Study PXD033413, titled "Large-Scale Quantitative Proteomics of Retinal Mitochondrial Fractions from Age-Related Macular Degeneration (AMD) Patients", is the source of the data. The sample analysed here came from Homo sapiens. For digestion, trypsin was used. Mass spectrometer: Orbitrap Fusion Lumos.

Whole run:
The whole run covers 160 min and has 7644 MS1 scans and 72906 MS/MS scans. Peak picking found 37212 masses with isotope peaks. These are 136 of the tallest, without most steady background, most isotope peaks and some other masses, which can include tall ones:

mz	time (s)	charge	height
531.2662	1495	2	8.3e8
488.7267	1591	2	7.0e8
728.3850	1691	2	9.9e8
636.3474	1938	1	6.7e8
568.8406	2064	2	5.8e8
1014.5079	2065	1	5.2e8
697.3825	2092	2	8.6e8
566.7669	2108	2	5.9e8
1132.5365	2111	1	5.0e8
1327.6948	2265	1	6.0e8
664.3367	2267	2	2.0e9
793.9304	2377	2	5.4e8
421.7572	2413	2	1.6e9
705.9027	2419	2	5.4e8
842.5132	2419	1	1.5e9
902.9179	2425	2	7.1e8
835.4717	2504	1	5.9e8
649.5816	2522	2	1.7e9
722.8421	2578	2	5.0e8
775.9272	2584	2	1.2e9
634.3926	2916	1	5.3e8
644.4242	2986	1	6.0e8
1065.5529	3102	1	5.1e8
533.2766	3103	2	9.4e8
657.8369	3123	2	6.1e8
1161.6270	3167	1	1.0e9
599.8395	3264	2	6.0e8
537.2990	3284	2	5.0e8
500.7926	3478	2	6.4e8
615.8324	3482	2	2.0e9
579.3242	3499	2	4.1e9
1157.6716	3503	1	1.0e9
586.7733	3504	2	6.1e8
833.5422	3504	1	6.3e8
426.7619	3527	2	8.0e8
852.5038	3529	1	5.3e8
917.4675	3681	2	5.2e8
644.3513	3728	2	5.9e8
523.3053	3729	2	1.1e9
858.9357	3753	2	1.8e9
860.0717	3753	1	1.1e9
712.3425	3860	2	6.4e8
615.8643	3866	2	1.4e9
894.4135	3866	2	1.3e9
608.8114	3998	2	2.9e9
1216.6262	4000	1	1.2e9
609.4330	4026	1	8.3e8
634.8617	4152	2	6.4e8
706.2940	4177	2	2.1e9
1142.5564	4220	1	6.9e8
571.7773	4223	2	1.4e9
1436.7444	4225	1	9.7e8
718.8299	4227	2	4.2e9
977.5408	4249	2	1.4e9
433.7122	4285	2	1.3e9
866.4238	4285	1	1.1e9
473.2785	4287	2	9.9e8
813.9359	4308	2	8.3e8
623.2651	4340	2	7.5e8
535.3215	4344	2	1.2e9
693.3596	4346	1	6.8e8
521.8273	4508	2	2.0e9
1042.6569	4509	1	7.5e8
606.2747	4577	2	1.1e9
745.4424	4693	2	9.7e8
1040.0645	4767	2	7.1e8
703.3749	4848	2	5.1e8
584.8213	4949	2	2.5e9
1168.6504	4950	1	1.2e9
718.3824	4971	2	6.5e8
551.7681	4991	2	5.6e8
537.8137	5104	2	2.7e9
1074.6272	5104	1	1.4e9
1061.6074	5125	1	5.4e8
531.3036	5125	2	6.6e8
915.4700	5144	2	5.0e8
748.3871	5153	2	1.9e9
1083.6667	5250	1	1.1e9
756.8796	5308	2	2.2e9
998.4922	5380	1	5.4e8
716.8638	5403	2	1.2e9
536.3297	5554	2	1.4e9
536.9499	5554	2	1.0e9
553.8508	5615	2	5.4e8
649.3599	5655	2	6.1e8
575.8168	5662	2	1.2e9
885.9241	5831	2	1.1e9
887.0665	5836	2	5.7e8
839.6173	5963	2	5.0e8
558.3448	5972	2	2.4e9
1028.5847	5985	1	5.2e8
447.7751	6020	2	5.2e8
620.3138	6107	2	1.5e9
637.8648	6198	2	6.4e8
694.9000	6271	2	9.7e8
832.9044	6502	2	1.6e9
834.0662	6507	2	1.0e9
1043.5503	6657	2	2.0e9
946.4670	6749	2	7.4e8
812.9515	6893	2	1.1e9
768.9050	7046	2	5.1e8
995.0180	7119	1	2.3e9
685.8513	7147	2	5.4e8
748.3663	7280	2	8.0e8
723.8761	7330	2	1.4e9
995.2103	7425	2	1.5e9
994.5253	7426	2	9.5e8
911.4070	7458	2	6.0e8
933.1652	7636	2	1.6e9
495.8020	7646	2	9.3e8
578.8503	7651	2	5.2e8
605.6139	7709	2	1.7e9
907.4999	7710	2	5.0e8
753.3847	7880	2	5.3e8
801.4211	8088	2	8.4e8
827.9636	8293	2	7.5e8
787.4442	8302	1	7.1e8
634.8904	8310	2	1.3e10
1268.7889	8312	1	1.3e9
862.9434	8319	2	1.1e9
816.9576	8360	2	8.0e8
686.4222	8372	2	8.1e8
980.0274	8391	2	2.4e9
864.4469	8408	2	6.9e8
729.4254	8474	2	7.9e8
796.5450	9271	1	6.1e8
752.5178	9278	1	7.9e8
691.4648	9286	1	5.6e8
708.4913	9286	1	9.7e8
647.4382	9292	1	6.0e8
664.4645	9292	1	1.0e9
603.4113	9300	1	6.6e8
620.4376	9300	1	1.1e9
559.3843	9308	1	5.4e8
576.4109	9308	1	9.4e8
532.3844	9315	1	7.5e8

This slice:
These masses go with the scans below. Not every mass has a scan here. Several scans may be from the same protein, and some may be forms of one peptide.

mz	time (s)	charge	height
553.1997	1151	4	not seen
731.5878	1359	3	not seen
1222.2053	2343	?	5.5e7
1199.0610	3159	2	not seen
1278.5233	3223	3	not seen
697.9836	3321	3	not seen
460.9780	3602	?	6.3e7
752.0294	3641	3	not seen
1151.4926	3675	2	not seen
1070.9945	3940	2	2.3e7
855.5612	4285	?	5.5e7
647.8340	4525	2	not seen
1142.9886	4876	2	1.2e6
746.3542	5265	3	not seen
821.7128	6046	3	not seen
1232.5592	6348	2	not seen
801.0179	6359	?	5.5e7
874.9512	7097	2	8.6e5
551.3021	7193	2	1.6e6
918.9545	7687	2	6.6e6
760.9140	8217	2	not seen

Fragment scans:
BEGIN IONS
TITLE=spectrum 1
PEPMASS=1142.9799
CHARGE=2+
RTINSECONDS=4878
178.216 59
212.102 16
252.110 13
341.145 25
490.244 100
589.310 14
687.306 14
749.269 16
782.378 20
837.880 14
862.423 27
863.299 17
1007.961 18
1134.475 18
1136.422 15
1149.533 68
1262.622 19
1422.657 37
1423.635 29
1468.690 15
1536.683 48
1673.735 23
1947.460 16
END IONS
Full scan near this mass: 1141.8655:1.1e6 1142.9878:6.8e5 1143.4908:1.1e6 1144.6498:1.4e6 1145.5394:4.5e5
Proposed peptide: C(cam)QPN(-nh3)EHNC(cam)LGTELC(cam)VPMSR (confidence 25%); else C(cam)Q(-nh3)PNEHNC(cam)LGTELC(cam)VPMSR (confidence 15%); else none of these (confidence 60%)
Source protein: Prolow-density lipoprotein receptor-related protein 1 (LRP1, Q07954), if the peptide is right
Assigned peaks, assuming the first:
mz,ion
252.110,HN internal
490.244,y4
589.310,y5
749.269,b6
862.423,y7
863.299,b7
1134.475,p-NH3(2+)
1136.422,b9
1149.533,y10
1262.622,y11
1422.657,y12
1536.683,y13
1673.735,y14

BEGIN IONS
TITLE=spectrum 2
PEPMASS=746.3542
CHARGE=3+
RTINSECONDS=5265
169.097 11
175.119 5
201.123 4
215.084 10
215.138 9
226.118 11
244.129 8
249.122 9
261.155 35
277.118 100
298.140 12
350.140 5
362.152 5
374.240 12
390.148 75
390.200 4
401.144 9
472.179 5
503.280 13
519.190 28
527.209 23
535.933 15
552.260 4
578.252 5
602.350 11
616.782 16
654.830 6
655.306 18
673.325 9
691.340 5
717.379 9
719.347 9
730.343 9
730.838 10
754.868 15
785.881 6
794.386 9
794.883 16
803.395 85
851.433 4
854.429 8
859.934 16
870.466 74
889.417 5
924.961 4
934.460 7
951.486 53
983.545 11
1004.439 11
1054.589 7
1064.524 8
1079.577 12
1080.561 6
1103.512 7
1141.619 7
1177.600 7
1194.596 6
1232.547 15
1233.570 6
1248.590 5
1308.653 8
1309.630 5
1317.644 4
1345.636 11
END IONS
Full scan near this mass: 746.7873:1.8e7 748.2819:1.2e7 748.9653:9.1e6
Proposed peptide: C(pyrocam)VFELPAENDKPHDVEINK (confidence 70%); else none of these (confidence 30%)
Source protein: Vesicle-associated membrane protein-associated protein B/C (VAPB, O95292), if the peptide is right
Assigned peaks:
mz,ion
169.097,PA internal
215.084,a2
244.129,y2-NH3
249.122,FE-CO internal
261.155,y2
277.118,FE internal
298.140,PAE internal
362.152,a3
374.240,y3
390.148,b3
390.200,FEL internal
503.280,y4
519.190,b4
527.209,PAEND internal
578.252,PHDVE internal
602.350,y5
654.830,y11(2+)
655.306,PAENDK internal
691.340,PHDVEI internal
717.379,y6
719.347,y12(2+)
754.868,y13(2+)
794.386,y14-H2O(2+)
794.883,y14-NH3(2+)
803.395,y14(2+)
851.433,y15-NH3(2+)
854.429,y7
859.934,y15(2+)
934.460,y8-NH3
951.486,y8
1079.577,y9
1194.596,y10
1308.653,y11

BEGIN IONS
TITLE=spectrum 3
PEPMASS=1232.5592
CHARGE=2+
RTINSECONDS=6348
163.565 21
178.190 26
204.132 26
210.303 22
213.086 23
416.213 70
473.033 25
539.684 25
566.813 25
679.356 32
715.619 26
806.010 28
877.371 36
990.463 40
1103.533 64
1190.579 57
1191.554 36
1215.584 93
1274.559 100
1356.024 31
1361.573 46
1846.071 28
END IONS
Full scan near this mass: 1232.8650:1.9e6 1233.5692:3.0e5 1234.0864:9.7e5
Proposed peptide: KC(cam)EWLC(cam)LLSPSGPVC(cam)TC(cam)PN(deam)GK (confidence 85%); else none of these (confidence 15%)
Source protein: Prolow-density lipoprotein receptor-related protein 1 (LRP1, Q07954)
Assigned peaks:
mz,ion
204.132,y2
213.086,PN(deam) internal
416.213,y4
877.371,b6
990.463,b7
1103.533,b8
1190.579,b9
1274.559,y12
1361.573,y13

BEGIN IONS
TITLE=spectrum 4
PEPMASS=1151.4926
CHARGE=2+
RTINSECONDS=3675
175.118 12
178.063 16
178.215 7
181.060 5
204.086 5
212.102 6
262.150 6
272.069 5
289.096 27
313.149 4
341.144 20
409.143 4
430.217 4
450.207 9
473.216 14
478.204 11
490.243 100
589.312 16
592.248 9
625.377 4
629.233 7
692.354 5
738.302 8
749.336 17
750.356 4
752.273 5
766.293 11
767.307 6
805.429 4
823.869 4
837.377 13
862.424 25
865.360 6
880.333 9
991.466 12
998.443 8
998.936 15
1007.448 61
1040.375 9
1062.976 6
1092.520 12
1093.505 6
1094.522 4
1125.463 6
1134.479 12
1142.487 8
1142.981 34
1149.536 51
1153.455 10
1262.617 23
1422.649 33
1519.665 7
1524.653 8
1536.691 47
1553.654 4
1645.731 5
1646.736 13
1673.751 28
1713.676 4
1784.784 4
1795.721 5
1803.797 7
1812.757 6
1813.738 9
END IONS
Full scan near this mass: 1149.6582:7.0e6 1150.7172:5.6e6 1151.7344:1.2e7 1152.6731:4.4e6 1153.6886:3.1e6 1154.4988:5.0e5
Proposed peptide: C(cam)QPNEHNC(cam)LGTELC(cam)VPMSR (confidence 99%)
Source protein: Prolow-density lipoprotein receptor-related protein 1 (LRP1, Q07954)
Assigned peaks:
mz,ion
175.118,y1
212.102,PN internal
262.150,y2
272.069,b2-NH3
289.096,b2
341.144,PNE internal
473.216,y4-NH3
478.204,PNEH internal
490.243,y4
589.312,y5
592.248,PNEHN internal
629.233,b5
738.302,a6
749.336,y6
752.273,PNEHNC(cam) internal
766.293,b6
837.377,y14(2+)
862.424,y7
880.333,b7
991.466,y8
998.443,y17-H2O(2+)
998.936,y17-NH3(2+)
1007.448,y17(2+)
1092.520,y9
1142.487,p-H2O(2+)
1142.981,p-NH3(2+)
1149.536,y10
1153.455,b9
1262.617,y11
1422.649,y12
1519.665,y13-NH3
1536.691,y13
1553.654,b13
1673.751,y14
1713.676,b14
1784.784,y15-H2O
1795.721,b15-NH3
1812.757,b15

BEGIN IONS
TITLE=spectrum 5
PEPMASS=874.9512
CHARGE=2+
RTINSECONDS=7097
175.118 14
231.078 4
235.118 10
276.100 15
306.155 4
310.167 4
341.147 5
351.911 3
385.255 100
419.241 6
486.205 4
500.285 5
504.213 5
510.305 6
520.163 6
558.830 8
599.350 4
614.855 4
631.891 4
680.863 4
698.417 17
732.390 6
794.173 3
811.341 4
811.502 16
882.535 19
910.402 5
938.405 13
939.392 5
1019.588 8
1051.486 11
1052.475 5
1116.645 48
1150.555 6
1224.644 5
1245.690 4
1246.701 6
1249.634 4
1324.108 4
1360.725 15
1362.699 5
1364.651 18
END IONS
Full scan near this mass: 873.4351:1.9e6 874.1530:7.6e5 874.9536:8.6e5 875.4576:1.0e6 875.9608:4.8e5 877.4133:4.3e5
Proposed peptide: SGMIDEPHAIVVDPLR (confidence 99%)
Source protein: Prolow-density lipoprotein receptor-related protein 1 (LRP1, Q07954)
Assigned peaks:
mz,ion
175.118,y1
235.118,PH internal
276.100,b3
306.155,PHA internal
385.255,y3
419.241,PHAI internal
486.205,b5-H2O
500.285,y4
504.213,b5
510.305,y9(2+)
558.830,y10(2+)
599.350,y5
680.863,y12(2+)
698.417,y6
811.502,y7
882.535,y8
910.402,a9
938.405,b9
1019.588,y9
1051.486,b10
1116.645,y10
1150.555,b11
1245.690,y11
1246.701,y11 13C
1249.634,b12
1360.725,y12
1364.651,b13

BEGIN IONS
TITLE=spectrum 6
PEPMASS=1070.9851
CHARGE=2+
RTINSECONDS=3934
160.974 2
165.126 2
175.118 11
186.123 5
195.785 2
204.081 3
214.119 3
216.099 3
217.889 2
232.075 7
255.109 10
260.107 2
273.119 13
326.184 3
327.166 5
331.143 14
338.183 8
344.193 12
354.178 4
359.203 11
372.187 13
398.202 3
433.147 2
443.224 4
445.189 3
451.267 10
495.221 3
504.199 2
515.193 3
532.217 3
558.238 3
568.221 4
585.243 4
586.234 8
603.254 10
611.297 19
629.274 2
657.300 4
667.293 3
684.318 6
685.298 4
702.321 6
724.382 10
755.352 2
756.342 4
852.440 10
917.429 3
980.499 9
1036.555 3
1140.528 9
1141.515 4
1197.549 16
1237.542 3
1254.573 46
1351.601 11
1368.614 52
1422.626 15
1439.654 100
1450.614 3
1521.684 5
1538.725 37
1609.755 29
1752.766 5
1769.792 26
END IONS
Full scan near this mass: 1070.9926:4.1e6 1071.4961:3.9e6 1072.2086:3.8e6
Proposed peptide: GTNVC(cam)AVANGGC(cam)QQLC(cam)LYR (confidence 99%)
Source protein: Prolow-density lipoprotein receptor-related protein 1 (LRP1, Q07954)
Assigned peaks:
mz,ion
175.118,y1
186.123,NV-CO internal
204.081,C(cam)A-CO internal
214.119,NV internal
216.099,TN internal
232.075,C(cam)A internal
255.109,b3-H2O
260.107,VC(cam) internal
273.119,b3
331.143,VC(cam)A internal
338.183,y2
344.193,a4
354.178,b4-H2O
372.187,b4
445.189,NVC(cam)A internal
451.267,y3
515.193,b5-NH3
532.217,b5
585.243,b6-H2O
586.234,b6-NH3
603.254,b6
611.297,y4
684.318,b7-H2O
685.298,b7-NH3
702.321,b7
724.382,y5
755.352,b8-H2O
756.342,b8-NH3
852.440,y6
980.499,y7
1140.528,y8
1197.549,y9
1237.542,y10-NH3
1254.573,y10
1351.601,y11-NH3
1368.614,y11
1422.626,y12-NH3
1439.654,y12
1521.684,y13-NH3
1538.725,y13
1609.755,y14
1752.766,y15-NH3
1769.792,y15

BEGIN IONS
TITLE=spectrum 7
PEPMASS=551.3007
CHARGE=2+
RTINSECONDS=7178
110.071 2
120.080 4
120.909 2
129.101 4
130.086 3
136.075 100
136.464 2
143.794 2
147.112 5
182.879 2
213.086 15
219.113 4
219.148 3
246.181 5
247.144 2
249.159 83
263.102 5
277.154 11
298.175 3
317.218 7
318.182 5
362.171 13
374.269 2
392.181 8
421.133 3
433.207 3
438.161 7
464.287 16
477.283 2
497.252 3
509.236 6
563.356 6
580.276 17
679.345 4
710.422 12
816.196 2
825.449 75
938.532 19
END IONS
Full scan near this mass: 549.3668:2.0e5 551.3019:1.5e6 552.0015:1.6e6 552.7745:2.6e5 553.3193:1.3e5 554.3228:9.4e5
Proposed peptide: YLDFVFAVK (confidence 99%)
Source protein: Lysosome-associated membrane glycoprotein 2 (LAMP2, P13473)
Assigned peaks:
mz,ion
120.080,imm(F)
129.101,y1-H2O
130.086,y1-NH3
136.075,imm(Y)
147.112,y1
219.113,FA internal
219.148,FV-CO internal
246.181,y2
247.144,FV internal
249.159,a2
263.102,DF internal
277.154,b2
317.218,y3
318.182,VFA internal
362.171,DFV internal
392.181,b3
464.287,y4
509.236,DFVF internal
563.356,y5
710.422,y6
825.449,y7
938.532,y8

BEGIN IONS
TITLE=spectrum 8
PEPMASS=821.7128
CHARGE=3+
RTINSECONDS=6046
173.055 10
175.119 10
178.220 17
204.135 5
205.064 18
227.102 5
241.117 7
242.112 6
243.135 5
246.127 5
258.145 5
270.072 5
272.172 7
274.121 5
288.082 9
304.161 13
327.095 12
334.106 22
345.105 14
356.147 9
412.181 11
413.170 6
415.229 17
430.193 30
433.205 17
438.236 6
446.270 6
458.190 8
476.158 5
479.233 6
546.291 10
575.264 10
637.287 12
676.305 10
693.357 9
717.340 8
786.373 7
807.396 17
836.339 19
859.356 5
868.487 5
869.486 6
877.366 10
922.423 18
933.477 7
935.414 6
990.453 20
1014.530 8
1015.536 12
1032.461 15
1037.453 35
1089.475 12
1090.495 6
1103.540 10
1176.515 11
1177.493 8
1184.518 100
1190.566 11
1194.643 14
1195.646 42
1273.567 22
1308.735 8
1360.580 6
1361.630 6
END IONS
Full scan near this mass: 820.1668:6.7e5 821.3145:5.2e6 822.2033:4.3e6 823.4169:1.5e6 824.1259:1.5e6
Against scan 3, this peptide measures about 0.99 Da lighter. Shared peaks include scan 3's b6, b7, b8, b9 and y2. Shifted by that mass: that scan's y4 to 415.229, y12 to 1273.567, y13 to 1360.580.
Proposed peptide: KC(cam)EWLC(cam)LLSPSGPVC(cam)TC(cam)PNGK (confidence 98%)
Source protein: Prolow-density lipoprotein receptor-related protein 1 (LRP1, Q07954)
Assigned peaks:
mz,ion
204.135,y2
242.112,PSG internal
415.229,y4
438.236,PSGPV internal
476.158,C(cam)EW internal
575.264,y5
637.287,y12(2+)
676.305,y6
717.340,b5
836.339,y7
859.356,b6-H2O
877.366,b6
935.414,y8
990.453,b7
1032.461,y9
1089.475,y10
1103.540,b8
1176.515,y11
1190.566,b9
1273.567,y12
1360.580,y13
Probably co-isolated: GDDGIFDDNFIEER/2 at m/z 821.35, with b2 173.055, y1 175.119, b3 288.082, y2 304.161, b4 345.105, y3 433.205, b5 458.190, y4 546.291, y5 693.357, y6 807.396, y7 922.423, y8 1037.453, y9 1184.518

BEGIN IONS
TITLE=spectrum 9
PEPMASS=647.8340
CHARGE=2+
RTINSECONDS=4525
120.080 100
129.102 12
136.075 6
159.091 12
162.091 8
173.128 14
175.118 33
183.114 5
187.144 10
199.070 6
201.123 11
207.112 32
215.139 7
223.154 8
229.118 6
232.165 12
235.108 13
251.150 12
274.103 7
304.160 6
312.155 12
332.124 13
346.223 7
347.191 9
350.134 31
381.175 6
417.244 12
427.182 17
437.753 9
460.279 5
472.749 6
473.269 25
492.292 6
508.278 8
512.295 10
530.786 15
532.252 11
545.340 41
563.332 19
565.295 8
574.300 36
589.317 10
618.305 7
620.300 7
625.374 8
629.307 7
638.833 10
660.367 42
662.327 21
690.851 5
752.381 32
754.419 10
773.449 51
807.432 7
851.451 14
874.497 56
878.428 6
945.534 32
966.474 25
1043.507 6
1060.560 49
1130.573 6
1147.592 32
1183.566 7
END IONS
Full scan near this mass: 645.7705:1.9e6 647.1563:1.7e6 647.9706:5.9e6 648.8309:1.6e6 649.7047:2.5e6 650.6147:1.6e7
Proposed peptide: FSDATLDKIER (confidence 99%)
Source protein: Prolow-density lipoprotein receptor-related protein 1 (LRP1, Q07954)
Assigned peaks:
mz,ion
120.080,imm(F)
175.118,y1
187.144,TL-CO internal
201.123,LD-CO internal
207.112,a2
215.139,TL internal
229.118,LD internal
235.108,b2
274.103,SDA internal
304.160,y2
332.124,b3-H2O
350.134,b3
417.244,y3
437.753,y7(2+)
473.269,y8(2+)
530.786,y9(2+)
545.340,y4
565.295,y10-H2O(2+)
574.300,y10(2+)
638.833,p-H2O(2+)
660.367,y5
773.449,y6
874.497,y7
878.428,b8
945.534,y8
1060.560,y9
1130.573,y10-NH3
1147.592,y10

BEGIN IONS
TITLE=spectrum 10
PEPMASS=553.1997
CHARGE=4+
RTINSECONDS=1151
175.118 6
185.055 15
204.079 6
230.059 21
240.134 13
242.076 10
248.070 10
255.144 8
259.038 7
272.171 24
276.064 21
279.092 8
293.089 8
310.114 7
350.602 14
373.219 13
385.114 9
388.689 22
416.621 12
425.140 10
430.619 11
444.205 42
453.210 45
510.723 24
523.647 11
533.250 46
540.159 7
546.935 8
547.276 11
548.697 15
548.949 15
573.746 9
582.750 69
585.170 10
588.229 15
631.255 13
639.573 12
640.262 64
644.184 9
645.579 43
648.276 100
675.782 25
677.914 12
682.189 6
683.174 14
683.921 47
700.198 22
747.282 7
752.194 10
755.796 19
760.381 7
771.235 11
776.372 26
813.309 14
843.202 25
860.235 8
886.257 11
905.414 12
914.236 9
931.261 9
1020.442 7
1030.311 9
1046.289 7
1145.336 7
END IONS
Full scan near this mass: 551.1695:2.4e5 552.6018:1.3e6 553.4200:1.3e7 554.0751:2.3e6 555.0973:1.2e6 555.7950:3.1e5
Proposed peptide: C(cam)DGDHDC(cam)ADGSDEKDC(cam)TPR (confidence 99%)
Source protein: Prolow-density lipoprotein receptor-related protein 1 (LRP1, Q07954)
Assigned peaks:
mz,ion
175.118,y1
248.070,a2
255.144,y2-NH3
272.171,y2
276.064,b2
293.089,b5(2+)
310.114,GDH internal
350.602,b6(2+)
373.219,y3
388.689,y6(2+)
425.140,DGDH internal
430.619,b7(2+)
444.205,y7-H2O(2+)
453.210,y7(2+)
510.723,y8(2+)
523.647,b9(2+)
533.250,y4
548.697,p-H2O(4+)
548.949,p-NH3(4+)
573.746,y10-H2O(2+)
582.750,y10(2+)
585.170,b5
588.229,y15(3+)
631.255,y5-NH3
640.262,y11(2+)
644.184,b12-H2O(2+)
645.579,y17(3+)
648.276,y5
675.782,y12(2+)
682.189,b6-H2O
683.921,y18(3+)
700.198,b6
747.282,y13-NH3(2+)
755.796,y13(2+)
776.372,y6
813.309,y14(2+)
860.235,b7
905.414,y7
931.261,b8
1020.442,y8
1046.289,b9

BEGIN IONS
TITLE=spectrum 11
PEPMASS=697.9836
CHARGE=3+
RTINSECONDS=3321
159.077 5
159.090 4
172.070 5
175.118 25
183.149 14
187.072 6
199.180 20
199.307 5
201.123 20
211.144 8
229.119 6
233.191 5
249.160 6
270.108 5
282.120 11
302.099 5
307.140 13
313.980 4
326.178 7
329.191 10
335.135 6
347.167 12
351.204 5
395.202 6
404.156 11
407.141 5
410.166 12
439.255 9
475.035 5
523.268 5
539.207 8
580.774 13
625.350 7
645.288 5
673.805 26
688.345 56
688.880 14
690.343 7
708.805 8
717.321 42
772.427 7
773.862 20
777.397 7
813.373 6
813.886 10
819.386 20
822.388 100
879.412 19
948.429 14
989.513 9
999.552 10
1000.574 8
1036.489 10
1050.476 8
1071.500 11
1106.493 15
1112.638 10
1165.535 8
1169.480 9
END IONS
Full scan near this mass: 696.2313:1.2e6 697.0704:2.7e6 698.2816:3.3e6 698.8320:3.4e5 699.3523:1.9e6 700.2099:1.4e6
Proposed peptide: GGGYNPLSGEGGGAC(cam)SWRPGR (confidence 99%)
Source protein: Selenoprotein S (SELENOS, Q9BQE4)
Assigned peaks:
mz,ion
159.090,imm(W)
172.070,b3
175.118,y1
307.140,a4
329.191,y3
335.135,b4
580.774,y11(2+)
645.288,y12(2+)
673.805,y13(2+)
708.805,y14-NH3(2+)
717.321,y14(2+)
773.862,y15(2+)
813.373,y16-H2O(2+)
813.886,y16-NH3(2+)
822.388,y16(2+)
879.412,y17(2+)
Probably co-isolated: EGTGTEMPMIGDR/2 at m/z 697.31, with b2 187.072, y3 347.167, y6 688.345, y7 819.386, y8 948.429, y10 1106.493

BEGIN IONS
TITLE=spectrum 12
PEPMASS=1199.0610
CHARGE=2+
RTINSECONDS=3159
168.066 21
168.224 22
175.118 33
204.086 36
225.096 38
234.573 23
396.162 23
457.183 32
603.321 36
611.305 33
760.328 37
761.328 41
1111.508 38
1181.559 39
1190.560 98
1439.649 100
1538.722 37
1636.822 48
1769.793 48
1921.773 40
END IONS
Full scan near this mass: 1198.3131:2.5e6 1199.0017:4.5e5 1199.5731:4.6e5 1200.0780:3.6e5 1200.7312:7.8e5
Against scan 6, the neutral mass is about 256.15 Da heavier. Recurring here: scan 6's y1, y4, y12, y13 and y15.
Proposed peptide: QKGTNVC(cam)AVANGGC(cam)QQLC(cam)LYR (confidence 90%)
Source protein: Prolow-density lipoprotein receptor-related protein 1 (LRP1, Q07954)
Assigned peaks:
mz,ion
175.118,y1
611.305,y4
1190.560,p-NH3(2+)
1439.649,y12
1538.722,y13
1769.793,y15

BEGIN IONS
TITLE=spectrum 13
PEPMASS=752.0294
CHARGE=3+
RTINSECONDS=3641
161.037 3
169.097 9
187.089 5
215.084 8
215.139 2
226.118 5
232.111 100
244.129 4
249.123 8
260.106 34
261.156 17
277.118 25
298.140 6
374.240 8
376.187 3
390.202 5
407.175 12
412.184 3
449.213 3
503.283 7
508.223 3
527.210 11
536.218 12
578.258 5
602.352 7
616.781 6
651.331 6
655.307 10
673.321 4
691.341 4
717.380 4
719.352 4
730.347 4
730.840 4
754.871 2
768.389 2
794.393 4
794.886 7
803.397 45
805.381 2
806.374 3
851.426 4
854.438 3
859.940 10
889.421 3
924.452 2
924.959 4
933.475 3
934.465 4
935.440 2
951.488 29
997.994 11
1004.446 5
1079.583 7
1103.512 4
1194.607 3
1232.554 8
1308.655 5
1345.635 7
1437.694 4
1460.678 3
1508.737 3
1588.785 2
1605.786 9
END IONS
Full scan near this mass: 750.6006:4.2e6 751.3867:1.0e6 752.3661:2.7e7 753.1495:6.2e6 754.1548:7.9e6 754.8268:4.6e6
Proposed peptide: C(cam)VFELPAENDKPHDVEINK (confidence 99%)
Source protein: Vesicle-associated membrane protein-associated protein B/C (VAPB, O95292)
Assigned peaks:
mz,ion
169.097,PA internal
232.111,a2
244.129,y2-NH3
249.123,FE-CO internal
260.106,b2
261.156,y2
277.118,FE internal
298.140,PAE internal
374.240,y3
376.187,VFE internal
390.202,FEL internal
407.175,b3
412.184,PAEN internal
449.213,PHDV internal
503.283,y4
508.223,a4
527.210,PAEND internal
536.218,b4
578.258,PHDVE internal
602.352,y5
655.307,PAENDK internal
691.341,PHDVEI internal
717.380,y6
719.352,y12(2+)
754.871,y13(2+)
794.393,y14-H2O(2+)
794.886,y14-NH3(2+)
803.397,y14(2+)
851.426,y15-NH3(2+)
854.438,y7
859.940,y15(2+)
924.452,y16(2+)
924.959,y16(2+) 13C
933.475,y8-H2O
934.465,y8-NH3
951.488,y8
997.994,y17(2+)
1079.583,y9
1194.607,y10
1308.655,y11
1437.694,y12
1508.737,y13
1605.786,y14

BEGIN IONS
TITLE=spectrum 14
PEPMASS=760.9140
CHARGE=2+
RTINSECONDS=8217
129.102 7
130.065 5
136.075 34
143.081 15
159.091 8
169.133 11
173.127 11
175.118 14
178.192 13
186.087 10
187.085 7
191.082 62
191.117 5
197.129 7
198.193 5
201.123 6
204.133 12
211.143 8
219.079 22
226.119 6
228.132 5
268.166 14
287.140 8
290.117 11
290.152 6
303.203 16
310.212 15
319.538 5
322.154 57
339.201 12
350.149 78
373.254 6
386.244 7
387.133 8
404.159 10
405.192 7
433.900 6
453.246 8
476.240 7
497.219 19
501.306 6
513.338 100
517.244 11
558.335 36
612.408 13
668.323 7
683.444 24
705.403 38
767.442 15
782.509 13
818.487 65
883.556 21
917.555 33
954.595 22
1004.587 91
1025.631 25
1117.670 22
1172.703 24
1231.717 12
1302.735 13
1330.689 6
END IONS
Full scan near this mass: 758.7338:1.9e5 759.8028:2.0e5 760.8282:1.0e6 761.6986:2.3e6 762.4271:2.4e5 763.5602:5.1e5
Proposed peptide: SMANLSVLFGQVVR (confidence 99%)
Source protein: Mitochondrial potassium channel ATP-binding subunit (ABCB8, Q9NUT2)
Assigned peaks:
mz,ion
175.118,y1
191.082,a2
219.079,b2
290.117,b3
373.254,y3
387.133,b4-NH3
404.159,b4
517.244,b5
558.335,y5
705.403,y6
818.487,y7
917.555,y8
1004.587,y9
1117.670,y10
1231.717,y11
Probably co-isolated: YWFAATVAVPLVGK/2 at m/z 761.42, with y2 204.133, y3 303.203, b2 350.149, b3 497.219, y5 513.338, y6 612.408, y7 683.444, y8 782.509, y9 883.556, y10 954.595, y11 1025.631, y12 1172.703

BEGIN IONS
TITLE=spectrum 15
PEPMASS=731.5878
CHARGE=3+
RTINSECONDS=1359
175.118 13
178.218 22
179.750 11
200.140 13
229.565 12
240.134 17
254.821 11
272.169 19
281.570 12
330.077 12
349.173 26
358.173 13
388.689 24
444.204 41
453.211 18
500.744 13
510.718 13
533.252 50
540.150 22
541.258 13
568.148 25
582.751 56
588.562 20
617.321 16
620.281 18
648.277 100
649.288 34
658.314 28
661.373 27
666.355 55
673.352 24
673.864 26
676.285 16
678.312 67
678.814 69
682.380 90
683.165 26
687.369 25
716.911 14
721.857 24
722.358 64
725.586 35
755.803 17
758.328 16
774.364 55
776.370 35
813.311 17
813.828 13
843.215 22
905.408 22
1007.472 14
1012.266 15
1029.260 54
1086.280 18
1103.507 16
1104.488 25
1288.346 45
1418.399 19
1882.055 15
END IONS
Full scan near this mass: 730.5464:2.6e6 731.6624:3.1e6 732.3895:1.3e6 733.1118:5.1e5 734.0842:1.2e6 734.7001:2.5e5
Against scan 10, this peptide measures about 17.03 Da lighter. Recurring here: scan 10's y6, y6(2+), y7, y7(2+), y8(2+), y10(2+), y13(2+) and y14(2+). Shifted by that mass: that scan's b5 to 568.148, b6 to 683.165, b7 to 843.215, b9 to 1029.260.
Proposed peptide: C(pyrocam)DGDHDC(cam)ADGSDEKDC(cam)TPR (confidence 70%); else none of these (confidence 30%)
Source protein: Prolow-density lipoprotein receptor-related protein 1 (LRP1, Q07954), if the peptide is right
Assigned peaks:
mz,ion
175.118,y1
272.169,y2
388.689,y6(2+)
444.204,y7-H2O(2+)
453.211,y7(2+)
510.718,y8(2+)
533.252,y4
540.150,a5
568.148,b5
582.751,y10(2+)
648.277,y5
683.165,b6
725.586,p-H2O(3+)
755.803,y13(2+)
776.370,y6
813.311,y14(2+)
843.215,b7
905.408,y7
1029.260,b9
1086.280,b10
1288.346,b12

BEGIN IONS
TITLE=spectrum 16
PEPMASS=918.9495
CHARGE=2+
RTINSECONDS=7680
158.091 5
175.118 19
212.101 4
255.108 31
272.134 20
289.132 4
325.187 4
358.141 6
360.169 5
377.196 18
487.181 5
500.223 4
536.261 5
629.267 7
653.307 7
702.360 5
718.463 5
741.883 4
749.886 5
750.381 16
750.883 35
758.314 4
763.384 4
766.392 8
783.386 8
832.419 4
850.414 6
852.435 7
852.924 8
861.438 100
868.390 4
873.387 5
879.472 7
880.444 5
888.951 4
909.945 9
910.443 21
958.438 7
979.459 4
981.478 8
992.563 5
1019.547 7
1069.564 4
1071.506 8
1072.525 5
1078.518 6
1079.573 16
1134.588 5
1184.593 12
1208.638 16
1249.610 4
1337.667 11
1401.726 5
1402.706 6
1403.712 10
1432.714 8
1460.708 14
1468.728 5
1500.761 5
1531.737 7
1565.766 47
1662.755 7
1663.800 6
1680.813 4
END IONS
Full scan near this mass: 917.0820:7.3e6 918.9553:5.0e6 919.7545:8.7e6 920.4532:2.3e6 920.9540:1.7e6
Proposed peptide: DRPMEESLLLFEAMR (confidence 99%)
Source protein: Glutamine--tRNA ligase (QARS1, P47897)
Assigned peaks:
mz,ion
158.091,y1-NH3
175.118,y1
255.108,b2-NH3
272.134,b2
289.132,y2-NH3
358.141,PME internal
360.169,y3-NH3
377.196,y3
487.181,PMEE internal
500.223,b4
536.261,b9(2+)
629.267,b5
653.307,y5
758.314,b6
766.392,y6
783.386,y13(2+)
852.435,y14-H2O(2+)
852.924,y14-NH3(2+)
861.438,y14(2+)
879.472,y7
909.945,p-H2O(2+)
910.443,p-NH3(2+)
958.438,b8
992.563,y8
1071.506,b9
1079.573,y9
1184.593,b10
1208.638,y10
1337.667,y11
1432.714,a12
1460.708,b12
1468.728,y12
1531.737,b13
1565.766,y13
1662.755,b14

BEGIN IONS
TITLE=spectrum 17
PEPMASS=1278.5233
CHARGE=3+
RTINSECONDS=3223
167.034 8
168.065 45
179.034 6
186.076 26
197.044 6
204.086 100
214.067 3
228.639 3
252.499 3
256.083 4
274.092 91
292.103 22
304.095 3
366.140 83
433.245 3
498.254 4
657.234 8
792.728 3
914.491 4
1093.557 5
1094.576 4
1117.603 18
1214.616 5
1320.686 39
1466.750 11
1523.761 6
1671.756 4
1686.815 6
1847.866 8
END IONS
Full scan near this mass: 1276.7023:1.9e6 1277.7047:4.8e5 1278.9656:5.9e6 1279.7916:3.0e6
Proposed peptide: VQPFN(HexNAc5Hex6Fuc1NeuAc2)VTQGK (confidence 90%)
Source protein: Lysosome-associated membrane glycoprotein 2 (LAMP2, P13473)
Assigned peaks:
mz,ion
168.065,HexNAc-2H2O oxonium
186.076,HexNAc-H2O oxonium
204.086,HexNAc oxonium
274.092,NeuAc-H2O oxonium
292.103,NeuAc oxonium
366.140,HexHexNAc oxonium
433.245,y4
657.234,HexHexNAcNeuAc oxonium
914.491,b8
1117.603,Y0
1320.686,Y1
1466.750,Y1+Fuc
1523.761,Y2
1847.866,Y4

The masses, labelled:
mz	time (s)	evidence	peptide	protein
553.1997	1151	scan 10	C(cam)DGDHDC(cam)ADGSDEKDC(cam)TPR	LRP1
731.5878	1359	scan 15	C(pyrocam)DGDHDC(cam)ADGSDEKDC(cam)TPR (uncertain)	LRP1, if the peptide is right
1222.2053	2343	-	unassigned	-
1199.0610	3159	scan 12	QKGTNVC(cam)AVANGGC(cam)QQLC(cam)LYR	LRP1
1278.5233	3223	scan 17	VQPFN(HexNAc5Hex6Fuc1NeuAc2)VTQGK	LAMP2
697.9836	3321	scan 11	GGGYNPLSGEGGGAC(cam)SWRPGR	SELENOS
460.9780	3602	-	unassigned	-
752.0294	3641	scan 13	C(cam)VFELPAENDKPHDVEINK	VAPB
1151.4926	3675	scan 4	C(cam)QPNEHNC(cam)LGTELC(cam)VPMSR	LRP1
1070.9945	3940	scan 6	GTNVC(cam)AVANGGC(cam)QQLC(cam)LYR	LRP1
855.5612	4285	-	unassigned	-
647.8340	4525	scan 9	FSDATLDKIER	LRP1
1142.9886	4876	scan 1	C(cam)QPN(-nh3)EHNC(cam)LGTELC(cam)VPMSR (only a guess)	LRP1, if the peptide is right
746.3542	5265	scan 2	C(pyrocam)VFELPAENDKPHDVEINK (uncertain)	VAPB, if the peptide is right
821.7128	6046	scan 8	KC(cam)EWLC(cam)LLSPSGPVC(cam)TC(cam)PNGK	LRP1
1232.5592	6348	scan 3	KC(cam)EWLC(cam)LLSPSGPVC(cam)TC(cam)PN(deam)GK	LRP1
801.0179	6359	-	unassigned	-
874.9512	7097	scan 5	SGMIDEPHAIVVDPLR	LRP1
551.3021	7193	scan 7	YLDFVFAVK	LAMP2
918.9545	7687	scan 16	DRPMEESLLLFEAMR	QARS1
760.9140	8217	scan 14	SMANLSVLFGQVVR	ABCB8

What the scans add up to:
- Scans 3, 4, 5, 6, 8, 9, 10 and 12: 7 peptides of Prolow-density lipoprotein receptor-related protein 1 (LRP1, Q07954). These scans cover residues 72-90, 2153-2173, 2393-2403, 3594-3612, 3997-4012 and 4155-4175 of its 4544 residues. Scans 1 and 15 may belong here too.
- Scans 7 and 17: 2 peptides of Lysosome-associated membrane glycoprotein 2 (LAMP2, P13473). These scans cover residues 281-289 and 352-361 of its 410 residues.